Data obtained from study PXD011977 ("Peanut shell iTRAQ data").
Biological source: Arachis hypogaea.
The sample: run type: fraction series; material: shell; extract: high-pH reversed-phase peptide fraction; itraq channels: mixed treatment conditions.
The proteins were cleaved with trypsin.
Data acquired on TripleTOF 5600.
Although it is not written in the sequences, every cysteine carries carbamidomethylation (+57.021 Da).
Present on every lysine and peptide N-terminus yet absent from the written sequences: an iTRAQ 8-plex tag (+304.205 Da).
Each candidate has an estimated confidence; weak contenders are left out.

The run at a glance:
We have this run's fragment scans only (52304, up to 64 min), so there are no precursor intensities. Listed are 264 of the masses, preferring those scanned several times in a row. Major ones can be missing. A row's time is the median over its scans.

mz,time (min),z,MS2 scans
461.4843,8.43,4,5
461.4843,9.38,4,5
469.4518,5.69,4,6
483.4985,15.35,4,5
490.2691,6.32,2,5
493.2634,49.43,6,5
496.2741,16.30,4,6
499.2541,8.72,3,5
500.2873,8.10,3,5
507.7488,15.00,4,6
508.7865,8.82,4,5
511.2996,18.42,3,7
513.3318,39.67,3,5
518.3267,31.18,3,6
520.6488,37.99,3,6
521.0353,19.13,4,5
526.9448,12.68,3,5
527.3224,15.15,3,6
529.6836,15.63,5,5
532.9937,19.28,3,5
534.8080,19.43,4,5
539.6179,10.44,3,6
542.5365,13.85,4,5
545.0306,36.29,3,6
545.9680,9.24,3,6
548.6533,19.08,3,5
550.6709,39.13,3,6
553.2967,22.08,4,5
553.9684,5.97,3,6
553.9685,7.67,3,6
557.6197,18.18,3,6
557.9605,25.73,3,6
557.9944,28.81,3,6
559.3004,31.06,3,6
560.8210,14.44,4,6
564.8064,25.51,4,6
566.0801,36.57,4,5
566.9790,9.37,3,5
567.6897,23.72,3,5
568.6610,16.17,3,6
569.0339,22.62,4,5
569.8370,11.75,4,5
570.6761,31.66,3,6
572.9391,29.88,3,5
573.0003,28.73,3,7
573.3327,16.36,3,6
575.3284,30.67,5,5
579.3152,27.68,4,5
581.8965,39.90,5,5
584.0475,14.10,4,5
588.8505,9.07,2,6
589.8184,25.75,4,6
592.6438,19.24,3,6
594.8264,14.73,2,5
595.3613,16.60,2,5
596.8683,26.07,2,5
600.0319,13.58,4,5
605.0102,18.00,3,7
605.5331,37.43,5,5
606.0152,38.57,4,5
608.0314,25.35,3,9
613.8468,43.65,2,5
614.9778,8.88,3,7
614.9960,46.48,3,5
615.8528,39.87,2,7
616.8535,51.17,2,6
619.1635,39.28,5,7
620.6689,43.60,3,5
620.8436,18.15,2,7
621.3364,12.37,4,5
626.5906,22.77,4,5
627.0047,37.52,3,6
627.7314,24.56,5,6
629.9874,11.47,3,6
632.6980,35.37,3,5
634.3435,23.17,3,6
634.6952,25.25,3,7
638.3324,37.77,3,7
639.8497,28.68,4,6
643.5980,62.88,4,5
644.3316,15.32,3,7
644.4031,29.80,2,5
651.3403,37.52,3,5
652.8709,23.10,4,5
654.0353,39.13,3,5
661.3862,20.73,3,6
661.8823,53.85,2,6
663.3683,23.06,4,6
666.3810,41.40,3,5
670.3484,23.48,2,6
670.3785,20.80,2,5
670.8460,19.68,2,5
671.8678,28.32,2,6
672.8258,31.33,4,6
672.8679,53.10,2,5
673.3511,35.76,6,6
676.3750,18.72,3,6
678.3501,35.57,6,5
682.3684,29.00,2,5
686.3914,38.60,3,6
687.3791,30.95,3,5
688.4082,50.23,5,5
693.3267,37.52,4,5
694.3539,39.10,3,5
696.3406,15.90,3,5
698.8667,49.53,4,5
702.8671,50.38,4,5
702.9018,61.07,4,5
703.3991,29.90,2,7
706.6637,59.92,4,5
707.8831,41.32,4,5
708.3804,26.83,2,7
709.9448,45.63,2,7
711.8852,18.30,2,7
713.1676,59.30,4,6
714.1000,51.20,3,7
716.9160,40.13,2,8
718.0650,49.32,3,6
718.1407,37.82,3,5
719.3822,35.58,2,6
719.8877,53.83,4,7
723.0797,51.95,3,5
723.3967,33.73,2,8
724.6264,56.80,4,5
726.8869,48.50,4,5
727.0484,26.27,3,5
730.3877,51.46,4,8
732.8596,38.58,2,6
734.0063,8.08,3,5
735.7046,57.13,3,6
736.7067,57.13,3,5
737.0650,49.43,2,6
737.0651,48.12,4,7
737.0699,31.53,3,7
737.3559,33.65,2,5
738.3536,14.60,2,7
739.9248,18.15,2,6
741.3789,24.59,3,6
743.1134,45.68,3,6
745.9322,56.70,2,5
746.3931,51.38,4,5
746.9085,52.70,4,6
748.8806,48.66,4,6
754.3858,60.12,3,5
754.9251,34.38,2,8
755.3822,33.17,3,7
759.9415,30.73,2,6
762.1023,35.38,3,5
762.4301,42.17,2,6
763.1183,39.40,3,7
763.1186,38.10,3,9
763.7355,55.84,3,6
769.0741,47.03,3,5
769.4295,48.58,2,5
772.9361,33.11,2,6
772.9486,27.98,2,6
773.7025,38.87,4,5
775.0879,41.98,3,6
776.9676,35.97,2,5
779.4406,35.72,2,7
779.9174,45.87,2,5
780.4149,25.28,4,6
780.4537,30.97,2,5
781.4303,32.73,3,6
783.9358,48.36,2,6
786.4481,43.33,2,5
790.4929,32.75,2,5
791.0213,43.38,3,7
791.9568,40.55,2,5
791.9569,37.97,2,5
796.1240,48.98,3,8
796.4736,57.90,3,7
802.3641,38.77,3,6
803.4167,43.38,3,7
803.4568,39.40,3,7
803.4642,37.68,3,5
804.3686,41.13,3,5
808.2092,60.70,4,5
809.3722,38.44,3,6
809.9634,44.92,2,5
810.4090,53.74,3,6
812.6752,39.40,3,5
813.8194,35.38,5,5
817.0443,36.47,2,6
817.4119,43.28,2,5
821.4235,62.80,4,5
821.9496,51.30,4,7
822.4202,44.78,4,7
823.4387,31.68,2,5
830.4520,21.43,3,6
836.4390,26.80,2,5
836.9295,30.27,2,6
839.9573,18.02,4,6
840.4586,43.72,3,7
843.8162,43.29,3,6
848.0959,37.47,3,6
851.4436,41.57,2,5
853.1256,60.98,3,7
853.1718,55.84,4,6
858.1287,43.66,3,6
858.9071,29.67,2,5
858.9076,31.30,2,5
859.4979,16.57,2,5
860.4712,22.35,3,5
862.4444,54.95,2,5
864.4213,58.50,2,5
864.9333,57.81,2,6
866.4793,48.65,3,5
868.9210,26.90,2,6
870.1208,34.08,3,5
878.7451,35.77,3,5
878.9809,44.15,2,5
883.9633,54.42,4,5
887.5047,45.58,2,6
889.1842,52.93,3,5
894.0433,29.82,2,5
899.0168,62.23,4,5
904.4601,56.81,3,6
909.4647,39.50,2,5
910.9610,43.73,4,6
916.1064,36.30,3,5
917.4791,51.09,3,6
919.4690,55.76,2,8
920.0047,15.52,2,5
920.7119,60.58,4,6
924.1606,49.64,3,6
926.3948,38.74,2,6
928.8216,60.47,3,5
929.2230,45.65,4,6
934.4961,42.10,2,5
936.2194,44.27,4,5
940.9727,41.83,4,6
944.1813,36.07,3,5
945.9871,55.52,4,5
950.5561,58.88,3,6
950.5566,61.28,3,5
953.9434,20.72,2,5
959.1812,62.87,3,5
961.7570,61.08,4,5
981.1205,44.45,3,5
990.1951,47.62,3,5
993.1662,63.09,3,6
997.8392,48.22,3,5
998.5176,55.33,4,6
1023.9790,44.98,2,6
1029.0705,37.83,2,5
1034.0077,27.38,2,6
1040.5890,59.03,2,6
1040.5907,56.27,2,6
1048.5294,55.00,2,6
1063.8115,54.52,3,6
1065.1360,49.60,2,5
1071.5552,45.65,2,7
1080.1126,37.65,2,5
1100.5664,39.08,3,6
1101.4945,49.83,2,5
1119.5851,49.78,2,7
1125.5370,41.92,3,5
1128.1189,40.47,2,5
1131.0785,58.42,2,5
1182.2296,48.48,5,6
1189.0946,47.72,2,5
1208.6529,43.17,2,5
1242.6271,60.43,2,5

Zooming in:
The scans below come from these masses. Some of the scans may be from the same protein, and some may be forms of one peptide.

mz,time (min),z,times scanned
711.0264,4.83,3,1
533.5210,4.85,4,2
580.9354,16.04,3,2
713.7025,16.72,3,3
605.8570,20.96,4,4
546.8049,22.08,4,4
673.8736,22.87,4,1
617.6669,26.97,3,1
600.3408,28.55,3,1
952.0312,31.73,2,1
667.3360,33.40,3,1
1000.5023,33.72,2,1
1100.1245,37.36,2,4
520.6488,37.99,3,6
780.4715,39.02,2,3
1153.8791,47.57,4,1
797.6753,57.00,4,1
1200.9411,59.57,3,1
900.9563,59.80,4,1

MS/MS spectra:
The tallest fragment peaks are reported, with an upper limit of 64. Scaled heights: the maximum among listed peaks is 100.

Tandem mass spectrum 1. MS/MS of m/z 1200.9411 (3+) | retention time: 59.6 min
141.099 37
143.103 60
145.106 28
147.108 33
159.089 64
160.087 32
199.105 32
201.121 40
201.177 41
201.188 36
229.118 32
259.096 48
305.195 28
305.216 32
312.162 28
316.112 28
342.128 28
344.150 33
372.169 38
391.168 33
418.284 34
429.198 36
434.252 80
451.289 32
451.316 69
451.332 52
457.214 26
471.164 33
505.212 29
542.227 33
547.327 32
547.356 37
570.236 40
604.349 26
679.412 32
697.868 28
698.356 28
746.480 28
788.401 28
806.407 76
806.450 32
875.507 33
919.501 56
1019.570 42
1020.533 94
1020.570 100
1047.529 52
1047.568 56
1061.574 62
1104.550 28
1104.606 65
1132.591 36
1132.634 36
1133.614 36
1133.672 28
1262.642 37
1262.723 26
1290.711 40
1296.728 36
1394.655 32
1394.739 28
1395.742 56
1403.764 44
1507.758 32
Ions assigned: 451.316 [y1 +K], 1020.570 [y6], 1133.614 [y7 +L], 434.252 [b1 +E], 604.349 [b3 +IG], 806.407 [b5 +SD], 919.501 [b6 +L], 1047.568 [b7 +Q], 1403.764 [b10 +GWL], 1507.758 [y10-NH3], 788.401 [b5-H2O], 1019.570 [a7], 342.128 [internal-PED], 570.236 [internal-PEDEV], 159.089 [immonium W]
Best candidate: EIGSDLQGWLDDLTDGGVEYLPEDEVK (good, 90%)
Protein: Protein TPLATE (Ahy_B06g084846, A0A444YSY4)

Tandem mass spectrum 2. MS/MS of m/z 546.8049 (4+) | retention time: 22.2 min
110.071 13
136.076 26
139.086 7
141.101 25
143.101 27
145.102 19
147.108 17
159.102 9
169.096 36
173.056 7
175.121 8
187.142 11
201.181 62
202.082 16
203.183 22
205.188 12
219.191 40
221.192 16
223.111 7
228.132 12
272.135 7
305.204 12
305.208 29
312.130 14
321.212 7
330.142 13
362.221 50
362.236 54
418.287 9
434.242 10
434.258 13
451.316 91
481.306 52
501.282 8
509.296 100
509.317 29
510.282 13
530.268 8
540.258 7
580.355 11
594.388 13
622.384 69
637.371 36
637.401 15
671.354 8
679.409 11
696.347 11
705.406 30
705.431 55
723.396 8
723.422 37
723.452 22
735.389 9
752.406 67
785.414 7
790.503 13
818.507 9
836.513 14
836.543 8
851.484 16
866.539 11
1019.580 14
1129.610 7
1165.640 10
Ions assigned: none
Best candidate: no peptide assigned

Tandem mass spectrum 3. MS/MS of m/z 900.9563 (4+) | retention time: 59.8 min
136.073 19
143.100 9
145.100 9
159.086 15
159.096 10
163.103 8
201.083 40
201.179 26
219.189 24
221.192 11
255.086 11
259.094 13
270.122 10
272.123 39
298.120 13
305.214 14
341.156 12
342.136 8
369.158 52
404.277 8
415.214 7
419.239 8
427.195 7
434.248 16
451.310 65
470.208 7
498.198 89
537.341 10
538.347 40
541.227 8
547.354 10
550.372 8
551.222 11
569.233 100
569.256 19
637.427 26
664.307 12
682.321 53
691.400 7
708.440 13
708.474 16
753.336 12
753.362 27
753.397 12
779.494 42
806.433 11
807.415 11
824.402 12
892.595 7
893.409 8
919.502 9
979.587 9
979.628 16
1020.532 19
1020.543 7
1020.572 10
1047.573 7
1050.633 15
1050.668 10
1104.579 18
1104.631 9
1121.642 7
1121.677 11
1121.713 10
Same neutral mass as scan 1, in a different charge state and at about the same time. Recurring here: that scan's b1, b6, b7 and y1.
Ions assigned: 451.310 [y1 +K], 1020.543 [y6], 434.248 [b1 +E], 691.400 [b4 +IGS], 806.433 [b5 +D], 919.502 [b6 +L], 1047.573 [b7 +Q], 1104.579 [b8 +G], 136.073 [immonium Y], 305.214 [whole tag]
Best candidate: EIGSDLQGWLDDLTDGGVEYLPEDEVK (good, 90%)
Protein: Protein TPLATE (Ahy_B06g084846, A0A444YSY4)

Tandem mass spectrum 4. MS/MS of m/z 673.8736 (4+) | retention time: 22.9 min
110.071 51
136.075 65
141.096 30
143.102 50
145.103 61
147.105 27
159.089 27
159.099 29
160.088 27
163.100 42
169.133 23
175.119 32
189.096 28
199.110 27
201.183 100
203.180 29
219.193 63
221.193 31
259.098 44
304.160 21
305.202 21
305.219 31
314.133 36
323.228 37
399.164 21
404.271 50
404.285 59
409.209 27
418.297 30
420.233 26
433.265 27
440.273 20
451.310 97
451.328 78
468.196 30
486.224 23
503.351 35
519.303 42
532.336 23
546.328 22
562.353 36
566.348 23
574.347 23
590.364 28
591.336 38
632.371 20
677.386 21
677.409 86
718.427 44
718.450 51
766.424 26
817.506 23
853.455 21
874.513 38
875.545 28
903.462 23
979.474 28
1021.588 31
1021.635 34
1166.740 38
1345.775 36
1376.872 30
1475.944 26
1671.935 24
Ions assigned: 451.310 [y1 +K], 677.409 [y3 +PE], 404.285 [b1 +V], 503.351 [b2 +V], 718.450 [b4 +SQ], 817.506 [b5 +V], 874.513 [b6 +G], 1021.588 [b7 +F], 562.353 [y2-H2O]
Best candidate: VVSQVGFPESATPVAQNPEK (good, 90%)
Protein: Nudix hydrolase domain-containing protein (Ahy_A03g011473, A0A445DQU1)

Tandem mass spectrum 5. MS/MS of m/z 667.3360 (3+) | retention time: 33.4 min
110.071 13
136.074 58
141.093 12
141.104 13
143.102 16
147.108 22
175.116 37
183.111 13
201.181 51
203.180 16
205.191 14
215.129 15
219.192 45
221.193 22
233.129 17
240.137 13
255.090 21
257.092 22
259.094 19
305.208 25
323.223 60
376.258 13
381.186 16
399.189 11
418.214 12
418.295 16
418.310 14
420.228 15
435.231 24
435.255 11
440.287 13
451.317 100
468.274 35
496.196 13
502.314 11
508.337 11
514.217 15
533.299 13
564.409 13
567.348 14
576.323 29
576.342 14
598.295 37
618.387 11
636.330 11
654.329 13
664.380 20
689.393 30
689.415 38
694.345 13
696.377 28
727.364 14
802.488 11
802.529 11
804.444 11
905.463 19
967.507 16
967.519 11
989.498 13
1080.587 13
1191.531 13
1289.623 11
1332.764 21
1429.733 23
Ions assigned: 175.116 [y1 +R], 435.231 [y3 +PY], 598.295 [y4 +Y], 1191.531 [y9], 468.274 [b1 +Y], 567.348 [b2 +V], 696.377 [b3 +E], 1289.623 [b8], 418.214 [y3-NH3], 694.345 [y5-NH3], 440.287 [a1], 136.074 [immonium Y]
Best candidate: YVELN[Deamidated]SDYIYPYR (good, 90%)
Protein: Pyrophosphate--fructose 6-phosphate 1-phosphotransferase subunit beta (PFP-BETA, A0A444ZCU5)

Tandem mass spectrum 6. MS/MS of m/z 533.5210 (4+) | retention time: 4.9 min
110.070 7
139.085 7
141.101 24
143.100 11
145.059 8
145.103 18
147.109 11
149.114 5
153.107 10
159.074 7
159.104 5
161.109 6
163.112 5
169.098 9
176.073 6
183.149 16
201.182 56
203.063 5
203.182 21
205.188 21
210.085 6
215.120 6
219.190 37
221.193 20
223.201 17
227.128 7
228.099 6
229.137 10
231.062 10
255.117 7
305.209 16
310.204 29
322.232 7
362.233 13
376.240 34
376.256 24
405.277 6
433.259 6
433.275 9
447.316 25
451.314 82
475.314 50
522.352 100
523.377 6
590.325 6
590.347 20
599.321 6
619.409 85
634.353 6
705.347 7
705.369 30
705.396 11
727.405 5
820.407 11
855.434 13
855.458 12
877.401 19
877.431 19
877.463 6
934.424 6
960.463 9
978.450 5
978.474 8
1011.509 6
Ions assigned: 451.314 [y1 +K], 362.233 [b1 +G], 433.275 [b2 +A], 634.353 [b5 +SGG], 405.277 [a2]
Best candidate: GASGGSSDQIDSNAEK (good, 90%)
Protein: Protein TPLATE (Ahy_B06g084846, A0A444YSY4)

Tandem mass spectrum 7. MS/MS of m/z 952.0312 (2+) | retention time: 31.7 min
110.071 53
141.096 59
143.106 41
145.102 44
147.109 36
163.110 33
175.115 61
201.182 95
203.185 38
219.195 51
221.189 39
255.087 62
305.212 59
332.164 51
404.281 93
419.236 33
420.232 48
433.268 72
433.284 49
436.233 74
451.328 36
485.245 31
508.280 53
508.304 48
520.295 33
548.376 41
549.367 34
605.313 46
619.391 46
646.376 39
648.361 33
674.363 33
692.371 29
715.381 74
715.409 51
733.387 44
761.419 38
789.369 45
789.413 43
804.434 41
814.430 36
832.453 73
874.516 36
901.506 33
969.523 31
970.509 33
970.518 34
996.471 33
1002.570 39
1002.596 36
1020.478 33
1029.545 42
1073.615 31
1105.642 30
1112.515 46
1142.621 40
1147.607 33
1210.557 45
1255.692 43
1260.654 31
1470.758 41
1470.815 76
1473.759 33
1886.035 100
Ions assigned: 175.115 [y1 +R], 1029.545 [y10], 1142.621 [y11 +L], 1255.692 [y12 +L], 692.371 [y14^2 +GA], 1470.815 [y15 +S], 433.268 [b1 +Q], 520.295 [b2 +S], 648.361 [b4 +GA], 874.516 [b6 +LL], 1002.596 [b7 +Q], 1073.615 [b8 +A], 305.212 [whole tag]
Best candidate: QSGALLQALQQSAAGR (good, 90%)
Protein: Protein TPLATE (Ahy_B06g084846, A0A444YSY4)

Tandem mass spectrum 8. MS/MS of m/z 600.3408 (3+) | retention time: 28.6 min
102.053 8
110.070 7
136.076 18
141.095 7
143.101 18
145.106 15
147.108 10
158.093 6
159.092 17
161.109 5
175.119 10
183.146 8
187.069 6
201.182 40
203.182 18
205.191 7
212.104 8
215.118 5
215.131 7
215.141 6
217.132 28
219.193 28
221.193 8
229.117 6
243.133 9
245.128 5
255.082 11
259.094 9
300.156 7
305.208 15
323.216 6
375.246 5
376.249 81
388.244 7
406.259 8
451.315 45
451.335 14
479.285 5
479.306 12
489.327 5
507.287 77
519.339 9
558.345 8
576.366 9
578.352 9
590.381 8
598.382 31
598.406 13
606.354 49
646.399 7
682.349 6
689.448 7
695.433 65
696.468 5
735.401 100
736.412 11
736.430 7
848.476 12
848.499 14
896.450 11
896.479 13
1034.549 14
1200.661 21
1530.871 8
Ions assigned: 451.315 [y1 +K], 598.382 [y2 +F], 695.433 [y3 +P], 376.249 [b1 +A], 507.287 [b2 +M], 606.354 [b3 +V], 735.401 [b4 +E], 848.476 [b5 +L], 217.132 [internal-PF-CO], 229.117 [internal-VE], 243.133 [internal-EL], 245.128 [internal-PF], 102.053 [immonium E], 305.208 [whole tag]
Best candidate: AMVELQGAPFK (good, 90%)
Protein: Pyrophosphate--fructose 6-phosphate 1-phosphotransferase subunit beta (PFP-BETA, A0A444ZCU5)

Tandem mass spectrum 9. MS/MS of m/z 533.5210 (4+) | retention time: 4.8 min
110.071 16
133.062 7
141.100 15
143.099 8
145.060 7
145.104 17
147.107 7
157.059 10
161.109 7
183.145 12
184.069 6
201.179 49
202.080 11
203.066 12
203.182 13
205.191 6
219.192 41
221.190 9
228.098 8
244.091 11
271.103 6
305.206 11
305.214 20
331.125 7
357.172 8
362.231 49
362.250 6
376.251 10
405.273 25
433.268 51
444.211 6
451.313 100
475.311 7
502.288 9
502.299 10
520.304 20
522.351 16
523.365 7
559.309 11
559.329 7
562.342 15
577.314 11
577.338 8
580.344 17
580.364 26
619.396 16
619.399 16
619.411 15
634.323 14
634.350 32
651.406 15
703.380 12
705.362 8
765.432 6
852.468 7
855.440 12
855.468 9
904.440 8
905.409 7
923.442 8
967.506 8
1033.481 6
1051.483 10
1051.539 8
Same precursor as scan 6 and at about the same time. Shared peaks include that scan's b1, b2, b5 and y1.
Ions assigned: 451.313 [y1 +K], 580.364 [y2 +E], 651.406 [y3 +A], 765.432 [y4 +N], 852.468 [y5 +S], 967.506 [y6 +D], 362.231 [b1 +G], 433.268 [b2 +A], 520.304 [b3 +S], 577.314 [b4 +G], 634.350 [b5 +G], 923.442 [b8 +SSD], 1051.483 [b9 +Q], 562.342 [y2-H2O], 502.288 [b3-H2O], 559.309 [b4-H2O], 703.380 [b6-H2O], 905.409 [b8-H2O], 1033.481 [b9-H2O], 405.273 [a2], 145.060 [internal-SG], 184.069 [internal-SN-H2O], 202.080 [internal-SN], 203.066 [internal-SD], 244.091 [internal-DQ], 331.125 [internal-SDQ], 357.172 [internal-DQI]
Best candidate: GASGGSSDQIDSNAEK (firm, 99%)
Protein: Protein TPLATE (Ahy_B06g084846, A0A444YSY4)

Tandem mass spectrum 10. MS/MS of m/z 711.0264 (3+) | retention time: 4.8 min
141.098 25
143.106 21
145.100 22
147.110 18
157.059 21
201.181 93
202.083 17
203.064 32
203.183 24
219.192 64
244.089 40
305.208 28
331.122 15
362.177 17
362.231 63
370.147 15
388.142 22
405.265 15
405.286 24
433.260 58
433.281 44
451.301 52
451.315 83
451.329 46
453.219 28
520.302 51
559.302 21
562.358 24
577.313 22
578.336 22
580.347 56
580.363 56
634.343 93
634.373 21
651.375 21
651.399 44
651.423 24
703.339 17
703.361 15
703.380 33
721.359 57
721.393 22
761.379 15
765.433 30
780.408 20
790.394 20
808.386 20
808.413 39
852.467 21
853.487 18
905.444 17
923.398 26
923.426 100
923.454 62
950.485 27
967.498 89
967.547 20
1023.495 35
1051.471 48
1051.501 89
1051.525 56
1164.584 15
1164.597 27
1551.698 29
The same neutral mass as scan 6, at another charge and at about the same time. The peaks in common include that scan's b1, b5 and y1.
Ions assigned: 451.315 [y1 +K], 580.363 [y2 +E], 651.399 [y3 +A], 765.433 [y4 +N], 852.467 [y5 +S], 967.498 [y6 +D], 362.231 [b1 +G], 520.302 [b3 +AS], 634.343 [b5 +GG], 808.413 [b7 +SS], 923.426 [b8 +D], 1051.501 [b9 +Q], 1164.584 [b10 +I], 1551.698 [b14], 562.358 [y2-H2O], 634.373 [y3-NH3], 950.485 [y6-NH3], 703.361 [b6-H2O], 790.394 [b7-H2O], 905.444 [b8-H2O], 780.408 [a7], 1023.495 [a9], 202.083 [internal-SN], 203.064 [internal-SD], 331.122 [internal-SDQ], 388.142 [internal-DSNA]
Best candidate: GASGGSSDQIDSNAEK (firm, 99%)
Protein: Protein TPLATE (Ahy_B06g084846, A0A444YSY4)

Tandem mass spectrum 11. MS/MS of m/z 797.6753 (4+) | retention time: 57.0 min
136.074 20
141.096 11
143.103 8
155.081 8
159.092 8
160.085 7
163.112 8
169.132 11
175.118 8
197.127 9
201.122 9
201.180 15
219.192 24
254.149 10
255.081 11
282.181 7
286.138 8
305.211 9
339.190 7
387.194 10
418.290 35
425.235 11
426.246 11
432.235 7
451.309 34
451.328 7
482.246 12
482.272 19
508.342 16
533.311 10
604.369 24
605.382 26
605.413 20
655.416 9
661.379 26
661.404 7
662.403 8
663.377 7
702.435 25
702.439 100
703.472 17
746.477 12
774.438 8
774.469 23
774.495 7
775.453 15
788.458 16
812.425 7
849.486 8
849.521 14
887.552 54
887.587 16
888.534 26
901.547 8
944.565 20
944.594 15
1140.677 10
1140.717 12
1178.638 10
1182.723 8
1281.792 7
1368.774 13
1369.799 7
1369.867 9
Ions assigned: 451.309 [y1 +K], 655.416 [y3 +GF], 418.290 [b1 +L], 604.369 [b2 +W], 788.458 [b4 +PS], 901.547 [b5 +L], 1182.723 [b8 +PAI], 1281.792 [b9 +V], 136.074 [immonium Y], 159.092 [immonium W], 305.211 [whole tag]
Best candidate: LWPSLPAIVEYTGTYTYEGSGFK (good, 90%)
Protein: Protein TPLATE (Ahy_B06g084846, A0A444YSY4)
Further peaks fit a co-eluting peptide: IDQIIGPVLDVAFPPGK, 3+, precursor 796.47. Ions: 508.342 [y2], 661.379 [b3], 774.469 [b4], 887.552 [b5], 944.565 [b6]

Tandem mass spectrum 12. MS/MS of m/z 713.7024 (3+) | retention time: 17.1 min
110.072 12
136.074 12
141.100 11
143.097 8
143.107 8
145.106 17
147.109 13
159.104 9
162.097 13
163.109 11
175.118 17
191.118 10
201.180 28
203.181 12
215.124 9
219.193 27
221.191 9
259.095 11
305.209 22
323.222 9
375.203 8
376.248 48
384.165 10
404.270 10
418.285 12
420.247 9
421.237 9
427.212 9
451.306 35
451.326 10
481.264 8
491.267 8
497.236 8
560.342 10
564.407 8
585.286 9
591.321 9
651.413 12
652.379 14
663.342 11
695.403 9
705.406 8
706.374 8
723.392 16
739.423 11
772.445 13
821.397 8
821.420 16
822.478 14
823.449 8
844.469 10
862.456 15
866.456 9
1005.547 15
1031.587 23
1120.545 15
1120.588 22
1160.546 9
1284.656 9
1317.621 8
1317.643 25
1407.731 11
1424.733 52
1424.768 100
Ions assigned: 175.118 [y1 +R], 821.420 [y9], 1317.643 [y14], 376.248 [b1 +A], 560.342 [b3 +PS], 723.392 [b4 +Y], 822.478 [b5 +V], 695.403 [a4], 136.074 [immonium Y]
Best candidate: APSYVPN[Deamidated]GNLSTGGSVTGR (tentative, 55%); alternatively APSYVPNGN[Deamidated]LSTGGSVTGR (speculative, 10%)
Protein: Pyrophosphate--fructose 6-phosphate 1-phosphotransferase subunit beta (PFP-BETA, A0A444ZCU5), if the peptide is right

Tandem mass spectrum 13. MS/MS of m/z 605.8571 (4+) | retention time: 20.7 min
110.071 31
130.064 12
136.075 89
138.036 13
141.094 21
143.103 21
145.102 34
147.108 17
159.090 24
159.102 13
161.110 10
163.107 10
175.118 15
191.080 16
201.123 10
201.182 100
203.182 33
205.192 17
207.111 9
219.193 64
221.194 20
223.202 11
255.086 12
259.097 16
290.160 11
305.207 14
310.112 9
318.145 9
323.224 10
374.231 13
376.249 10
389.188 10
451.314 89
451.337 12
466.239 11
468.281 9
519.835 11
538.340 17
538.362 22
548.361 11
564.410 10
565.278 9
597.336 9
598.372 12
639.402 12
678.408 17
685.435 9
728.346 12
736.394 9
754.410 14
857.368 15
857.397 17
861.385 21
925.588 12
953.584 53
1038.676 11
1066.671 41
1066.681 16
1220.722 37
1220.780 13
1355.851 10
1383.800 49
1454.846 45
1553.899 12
Ions assigned: 451.314 [y1 +K], 538.340 [y2 +S], 639.402 [y3 +T], 754.410 [y4 +D], 953.584 [b3 +KSE], 1066.671 [b4 +I], 1220.722 [b6 +PG], 1383.800 [b7 +Y], 1454.846 [b8 +A], 1553.899 [b9 +V], 736.394 [y4-H2O], 468.281 [b3-H2O^2], 925.588 [a3], 318.145 [internal-PGY], 136.075 [immonium Y]
Best candidate: KSEIPGYAVLDTSK (firm, 99%)
Protein: PPIase cyclophilin-type domain-containing protein (Ahy_B09g098852, A0A444XSF3)

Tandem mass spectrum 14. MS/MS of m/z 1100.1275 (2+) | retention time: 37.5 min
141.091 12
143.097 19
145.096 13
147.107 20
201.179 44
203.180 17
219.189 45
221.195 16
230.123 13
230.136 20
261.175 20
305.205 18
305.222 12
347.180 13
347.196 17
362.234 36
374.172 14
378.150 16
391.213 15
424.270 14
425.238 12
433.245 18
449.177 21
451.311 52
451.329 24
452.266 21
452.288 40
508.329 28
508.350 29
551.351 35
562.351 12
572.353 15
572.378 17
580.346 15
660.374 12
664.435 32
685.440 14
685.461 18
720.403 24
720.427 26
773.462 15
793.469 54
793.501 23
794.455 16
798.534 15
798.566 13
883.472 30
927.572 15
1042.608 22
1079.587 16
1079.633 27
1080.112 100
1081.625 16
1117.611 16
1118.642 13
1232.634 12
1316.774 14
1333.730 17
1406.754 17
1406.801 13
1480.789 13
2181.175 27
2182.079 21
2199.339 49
Ions assigned: 451.311 [y1 +K], 508.350 [y2 +G], 720.427 [y4 +PD], 883.472 [y5 +Y], 1081.625 [y7 +VV], 1406.801 [y10 +PVE], 452.288 [b1 +F], 551.351 [b2 +V], 664.435 [b3 +I], 793.469 [b4 +E], 1118.642 [b7 +PVE], 1316.774 [b9 +VV], 425.238 [internal-PVEV]
Best candidate: FVIEPVEVVYPDGK (firm, 99%)
Protein: phenylalanine--tRNA ligase (Ahy_A01g000278, A0A445EJS6)

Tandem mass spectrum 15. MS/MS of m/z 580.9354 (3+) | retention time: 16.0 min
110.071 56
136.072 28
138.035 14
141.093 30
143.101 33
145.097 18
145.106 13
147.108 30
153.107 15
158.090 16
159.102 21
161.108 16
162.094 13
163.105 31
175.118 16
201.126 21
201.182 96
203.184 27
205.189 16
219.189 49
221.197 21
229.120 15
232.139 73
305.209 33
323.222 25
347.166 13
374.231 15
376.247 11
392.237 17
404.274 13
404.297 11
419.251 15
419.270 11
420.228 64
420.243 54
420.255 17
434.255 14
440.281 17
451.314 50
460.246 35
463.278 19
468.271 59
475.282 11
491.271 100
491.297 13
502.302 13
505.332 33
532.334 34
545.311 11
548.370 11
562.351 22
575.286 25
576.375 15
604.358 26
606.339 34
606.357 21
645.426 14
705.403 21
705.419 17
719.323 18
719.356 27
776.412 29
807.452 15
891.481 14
Ions assigned: 175.118 [y1 +R], 232.139 [y2 +G], 347.166 [y3 +D], 460.246 [y4 +L], 575.286 [y5 +N[Deamidated]], 719.323 [y7 +GS], 420.243 [b1 +D], 491.271 [b2 +A], 604.358 [b3 +I], 776.412 [b5 +DG], 158.090 [y1-NH3], 392.237 [a1], 463.278 [a2], 576.375 [a3], 305.209 [whole tag]
Best candidate: DAIDGMN[Deamidated]GSN[Deamidated]LDGR (good, 90%)
Protein: RRM domain-containing protein (Ahy_B03g068103, A0A445A903)

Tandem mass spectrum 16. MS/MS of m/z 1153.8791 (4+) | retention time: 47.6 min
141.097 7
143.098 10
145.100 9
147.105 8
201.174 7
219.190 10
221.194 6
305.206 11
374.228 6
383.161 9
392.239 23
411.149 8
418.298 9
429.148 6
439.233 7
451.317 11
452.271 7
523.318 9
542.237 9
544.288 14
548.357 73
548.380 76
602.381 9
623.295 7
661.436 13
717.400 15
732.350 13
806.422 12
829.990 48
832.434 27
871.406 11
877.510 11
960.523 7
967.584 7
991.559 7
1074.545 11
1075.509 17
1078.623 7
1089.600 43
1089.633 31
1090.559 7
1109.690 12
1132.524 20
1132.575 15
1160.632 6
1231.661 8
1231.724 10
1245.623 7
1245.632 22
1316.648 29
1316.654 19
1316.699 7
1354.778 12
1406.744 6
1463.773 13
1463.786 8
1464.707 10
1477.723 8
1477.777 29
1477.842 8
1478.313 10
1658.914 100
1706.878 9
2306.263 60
Ions assigned: none
Best candidate: unassigned

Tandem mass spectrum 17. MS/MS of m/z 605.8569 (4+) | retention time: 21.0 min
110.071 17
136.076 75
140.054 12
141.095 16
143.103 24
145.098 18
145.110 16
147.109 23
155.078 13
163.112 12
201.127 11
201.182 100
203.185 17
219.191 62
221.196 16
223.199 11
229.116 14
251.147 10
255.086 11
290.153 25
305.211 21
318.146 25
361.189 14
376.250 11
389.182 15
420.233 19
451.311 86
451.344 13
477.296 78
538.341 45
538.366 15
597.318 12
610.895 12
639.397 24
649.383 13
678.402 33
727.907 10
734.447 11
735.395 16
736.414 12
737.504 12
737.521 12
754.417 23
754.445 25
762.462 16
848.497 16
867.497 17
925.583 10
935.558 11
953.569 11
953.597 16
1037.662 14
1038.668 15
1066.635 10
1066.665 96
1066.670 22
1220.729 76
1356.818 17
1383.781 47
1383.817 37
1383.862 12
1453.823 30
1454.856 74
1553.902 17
Same precursor as scan 13 and at about the same time. Shared peaks include scan 13's b6, b7, b8, b9, y1, y2, y3 and y4.
Ions assigned: 451.311 [y1 +K], 538.341 [y2 +S], 639.397 [y3 +T], 754.417 [y4 +D], 867.497 [y5 +L], 737.521 [b1 +K], 953.597 [b3 +SE], 477.296 [b3^2], 1066.670 [b4 +I], 1220.729 [b6 +PG], 1383.817 [b7 +Y], 1454.856 [b8 +A], 1553.902 [b9 +V], 736.414 [y4-H2O], 925.583 [a3], 1038.668 [a4], 318.146 [internal-PGY], 389.182 [internal-PGYA], 136.076 [immonium Y], 305.211 [whole tag]
Best candidate: KSEIPGYAVLDTSK (firm, 99%)
Protein: PPIase cyclophilin-type domain-containing protein (Ahy_B09g098852, A0A444XSF3)

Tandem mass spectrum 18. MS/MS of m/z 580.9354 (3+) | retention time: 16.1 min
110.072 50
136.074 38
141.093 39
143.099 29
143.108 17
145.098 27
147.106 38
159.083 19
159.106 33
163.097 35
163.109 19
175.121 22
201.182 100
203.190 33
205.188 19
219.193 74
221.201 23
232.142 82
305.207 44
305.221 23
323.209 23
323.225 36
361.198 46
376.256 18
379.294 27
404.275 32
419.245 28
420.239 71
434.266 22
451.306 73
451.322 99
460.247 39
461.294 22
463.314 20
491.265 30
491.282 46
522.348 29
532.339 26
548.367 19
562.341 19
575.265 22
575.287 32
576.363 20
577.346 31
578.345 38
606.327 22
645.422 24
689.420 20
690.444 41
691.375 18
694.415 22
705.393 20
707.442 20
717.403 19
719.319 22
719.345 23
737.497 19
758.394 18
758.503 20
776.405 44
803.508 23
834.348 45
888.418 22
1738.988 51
Same precursor as scan 15 and at about the same time. Shared peaks include scan 15's b1, b2, b5, y1, y2, y4 and y5.
Ions assigned: 175.121 [y1 +R], 232.142 [y2 +G], 460.247 [y4 +LD], 575.287 [y5 +N[Deamidated]], 719.345 [y7 +GS], 834.348 [y8 +N[Deamidated]], 420.239 [b1 +D], 491.282 [b2 +A], 776.405 [b5 +IDG], 758.394 [b5-H2O], 576.363 [a3], 575.265 [precursor-NH3^3]
Best candidate: DAIDGMN[Deamidated]GSN[Deamidated]LDGR (good, 95%)
Protein: RRM domain-containing protein (Ahy_B03g068103, A0A445A903)

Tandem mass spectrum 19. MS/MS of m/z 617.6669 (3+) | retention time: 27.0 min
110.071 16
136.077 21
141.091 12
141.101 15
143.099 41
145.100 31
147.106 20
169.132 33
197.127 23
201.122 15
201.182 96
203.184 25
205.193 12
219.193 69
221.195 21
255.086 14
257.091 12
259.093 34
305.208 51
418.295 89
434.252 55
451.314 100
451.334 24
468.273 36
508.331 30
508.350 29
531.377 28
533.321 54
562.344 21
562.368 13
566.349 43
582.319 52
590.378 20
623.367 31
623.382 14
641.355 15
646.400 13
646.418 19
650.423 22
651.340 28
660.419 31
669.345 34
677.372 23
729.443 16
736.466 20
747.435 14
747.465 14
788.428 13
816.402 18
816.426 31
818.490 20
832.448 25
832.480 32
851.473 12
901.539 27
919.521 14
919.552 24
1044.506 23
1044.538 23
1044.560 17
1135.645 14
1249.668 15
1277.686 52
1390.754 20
Ions assigned: 451.314 [y1 +K], 566.349 [y2 +D], 468.273 [b1 +Y], 582.319 [b2 +N], 669.345 [b3 +S], 816.426 [b4 +F], 1044.538 [b6 +ID], 677.372 [y3-NH3], 651.340 [b3-H2O], 641.355 [a3], 788.428 [a4], 136.077 [immonium Y]
Best candidate: YNSFIDLQDK (good, 90%)
Protein: phenylalanine--tRNA ligase (Ahy_A01g000278, A0A445EJS6)

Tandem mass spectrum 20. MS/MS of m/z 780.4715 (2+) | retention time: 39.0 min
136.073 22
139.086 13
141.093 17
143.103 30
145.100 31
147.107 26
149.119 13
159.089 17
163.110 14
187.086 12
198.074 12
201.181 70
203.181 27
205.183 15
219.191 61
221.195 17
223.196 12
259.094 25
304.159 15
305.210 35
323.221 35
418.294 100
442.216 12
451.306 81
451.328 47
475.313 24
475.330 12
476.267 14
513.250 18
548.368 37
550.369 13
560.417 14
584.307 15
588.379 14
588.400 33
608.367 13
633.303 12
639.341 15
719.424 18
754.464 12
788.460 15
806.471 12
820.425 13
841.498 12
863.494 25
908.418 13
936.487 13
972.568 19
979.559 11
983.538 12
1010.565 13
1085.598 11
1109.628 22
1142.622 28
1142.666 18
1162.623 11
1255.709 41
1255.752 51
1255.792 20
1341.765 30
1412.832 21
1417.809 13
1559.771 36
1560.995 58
Ions assigned: 754.464 [y4], 841.498 [y5 +S], 972.568 [y6 +M], 1142.666 [y8 +GL], 418.294 [b1 +L], 475.313 [b2 +G], 588.400 [b3 +L], 806.471 [b5 +MS], 863.494 [b6 +G], 1010.565 [b7 +F], 1109.628 [b8 +V], 788.460 [b5-H2O], 560.417 [a3], 305.210 [whole tag]
Best candidate: LGLMSGFVK (firm, 99%)
Protein: dihydrolipoyllysine-residue succinyltransferase (Ahy_A07g031272, A0A445C3D4)

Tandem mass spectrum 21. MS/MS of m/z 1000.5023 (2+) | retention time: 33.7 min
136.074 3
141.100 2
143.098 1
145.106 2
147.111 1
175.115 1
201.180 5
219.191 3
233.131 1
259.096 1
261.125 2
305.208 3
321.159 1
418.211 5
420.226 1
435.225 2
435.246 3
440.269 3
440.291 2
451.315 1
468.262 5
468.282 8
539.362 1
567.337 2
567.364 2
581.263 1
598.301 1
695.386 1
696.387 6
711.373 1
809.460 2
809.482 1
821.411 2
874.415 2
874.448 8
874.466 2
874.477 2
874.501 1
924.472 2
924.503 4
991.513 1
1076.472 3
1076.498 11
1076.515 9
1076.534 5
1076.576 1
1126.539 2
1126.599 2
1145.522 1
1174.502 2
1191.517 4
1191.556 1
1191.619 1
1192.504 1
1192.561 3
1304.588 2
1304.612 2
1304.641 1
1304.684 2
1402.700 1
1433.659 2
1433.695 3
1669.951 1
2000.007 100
Same neutral mass as scan 5, in a different charge state and at about the same time. Recurring here: scan 5's b1, b2, b3, y4 and y9.
Ions assigned: 598.301 [y4], 711.373 [y5 +I], 874.448 [y6 +Y], 1076.498 [y8 +SD], 1191.517 [y9 +N[Deamidated]], 1304.612 [y10 +L], 1433.659 [y11 +E], 468.282 [b1 +Y], 567.337 [b2 +V], 696.387 [b3 +E], 809.482 [b4 +L], 924.503 [b5 +N[Deamidated]], 1126.539 [b7 +SD], 1402.700 [b9 +YI], 321.159 [y2-NH3], 418.211 [y3-NH3], 581.263 [y4-NH3], 1174.502 [y9-NH3], 991.513 [precursor-H2O^2], 136.074 [immonium Y]
Best candidate: YVELN[Deamidated]SDYIYPYR (firm, 99%)
Protein: Pyrophosphate--fructose 6-phosphate 1-phosphotransferase subunit beta (PFP-BETA, A0A444ZCU5)

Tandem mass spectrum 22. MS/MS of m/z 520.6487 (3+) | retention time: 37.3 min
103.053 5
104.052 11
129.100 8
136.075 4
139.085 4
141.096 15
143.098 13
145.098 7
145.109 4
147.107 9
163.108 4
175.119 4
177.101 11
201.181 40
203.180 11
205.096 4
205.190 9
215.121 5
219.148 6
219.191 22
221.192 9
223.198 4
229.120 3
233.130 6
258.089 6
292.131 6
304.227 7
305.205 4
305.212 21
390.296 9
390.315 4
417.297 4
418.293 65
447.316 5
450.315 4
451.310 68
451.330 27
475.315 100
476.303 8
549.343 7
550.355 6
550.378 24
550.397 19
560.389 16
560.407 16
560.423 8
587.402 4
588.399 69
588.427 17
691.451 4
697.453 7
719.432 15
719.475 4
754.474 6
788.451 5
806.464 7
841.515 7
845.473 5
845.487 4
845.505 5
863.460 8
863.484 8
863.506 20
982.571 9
Same neutral mass as scan 20, in a different charge state, but 2 min earlier. Recurring here: scan 20's b1, b2, b3, b5, b6, y4 and y5.
Ions assigned: 451.310 [y1 +K], 550.378 [y2 +V], 697.453 [y3 +F], 754.474 [y4 +G], 841.515 [y5 +S], 418.293 [b1 +L], 475.315 [b2 +G], 588.399 [b3 +L], 719.432 [b4 +M], 806.464 [b5 +S], 863.506 [b6 +G], 788.451 [b5-H2O], 845.487 [b6-H2O], 390.296 [a1], 447.316 [a2], 560.407 [a3], 177.101 [internal-GF-CO], 205.096 [internal-GF], 104.052 [immonium M], 305.212 [whole tag]
Best candidate: LGLMSGFVK (firm, 99%)
Protein: dihydrolipoyllysine-residue succinyltransferase (Ahy_A07g031272, A0A445C3D4)

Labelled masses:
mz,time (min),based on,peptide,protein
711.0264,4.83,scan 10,GASGGSSDQIDSNAEK,Protein TPLATE (A0A444YSY4)
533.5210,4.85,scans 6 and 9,GASGGSSDQIDSNAEK,Protein TPLATE (A0A444YSY4)
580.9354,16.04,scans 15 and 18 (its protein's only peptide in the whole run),DAIDGMN[Deamidated]GSN[Deamidated]LDGR,RRM domain-containing protein (A0A445A903) (rests on one peptide)
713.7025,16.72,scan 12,APSYVPN[Deamidated]GNLSTGGSVTGR (uncertain),"PFP-BETA, if the peptide is right"
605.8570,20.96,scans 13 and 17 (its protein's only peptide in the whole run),KSEIPGYAVLDTSK,PPIase cyclophilin-type domain-containing protein (A0A444XSF3) (rests on one peptide)
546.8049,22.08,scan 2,unassigned,-
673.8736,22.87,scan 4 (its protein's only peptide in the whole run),VVSQVGFPESATPVAQNPEK,Nudix hydrolase domain-containing protein (A0A445DQU1) (rests on one peptide)
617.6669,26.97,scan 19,YNSFIDLQDK,phenylalanine--tRNA ligase (A0A445EJS6)
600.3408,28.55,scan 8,AMVELQGAPFK,PFP-BETA
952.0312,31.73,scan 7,QSGALLQALQQSAAGR,Protein TPLATE (A0A444YSY4)
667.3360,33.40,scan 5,YVELN[Deamidated]SDYIYPYR,PFP-BETA
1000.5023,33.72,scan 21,YVELN[Deamidated]SDYIYPYR,PFP-BETA
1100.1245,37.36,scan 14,FVIEPVEVVYPDGK,phenylalanine--tRNA ligase (A0A445EJS6)
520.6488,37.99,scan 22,LGLMSGFVK,dihydrolipoyllysine-residue succinyltransferase (A0A445C3D4)
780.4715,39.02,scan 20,LGLMSGFVK,dihydrolipoyllysine-residue succinyltransferase (A0A445C3D4)
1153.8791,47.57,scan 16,unassigned,-
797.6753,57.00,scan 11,LWPSLPAIVEYTGTYTYEGSGFK,Protein TPLATE (A0A444YSY4)
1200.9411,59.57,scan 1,EIGSDLQGWLDDLTDGGVEYLPEDEVK,Protein TPLATE (A0A444YSY4)
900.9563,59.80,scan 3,EIGSDLQGWLDDLTDGGVEYLPEDEVK,Protein TPLATE (A0A444YSY4)

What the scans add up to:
- Scans 1, 3, 6, 7, 9, 10 and 11: 4 peptides of Protein TPLATE (Ahy_B06g084846, A0A444YSY4). These scans cover residues 20-35, 279-294, 931-953 and 1044-1070 of its 1159 residues.
- Scans 5, 8 and 21: 2 peptides of Pyrophosphate--fructose 6-phosphate 1-phosphotransferase subunit beta (PFP-BETA, A0A444ZCU5). These scans cover residues 140-152 and 509-519 of its 562 residues. Scan 12 may belong here too.
- Scans 14 and 19: 2 peptides of phenylalanine--tRNA ligase (Ahy_A01g000278, A0A445EJS6). These scans cover residues 139-148 and 285-298 of its 614 residues.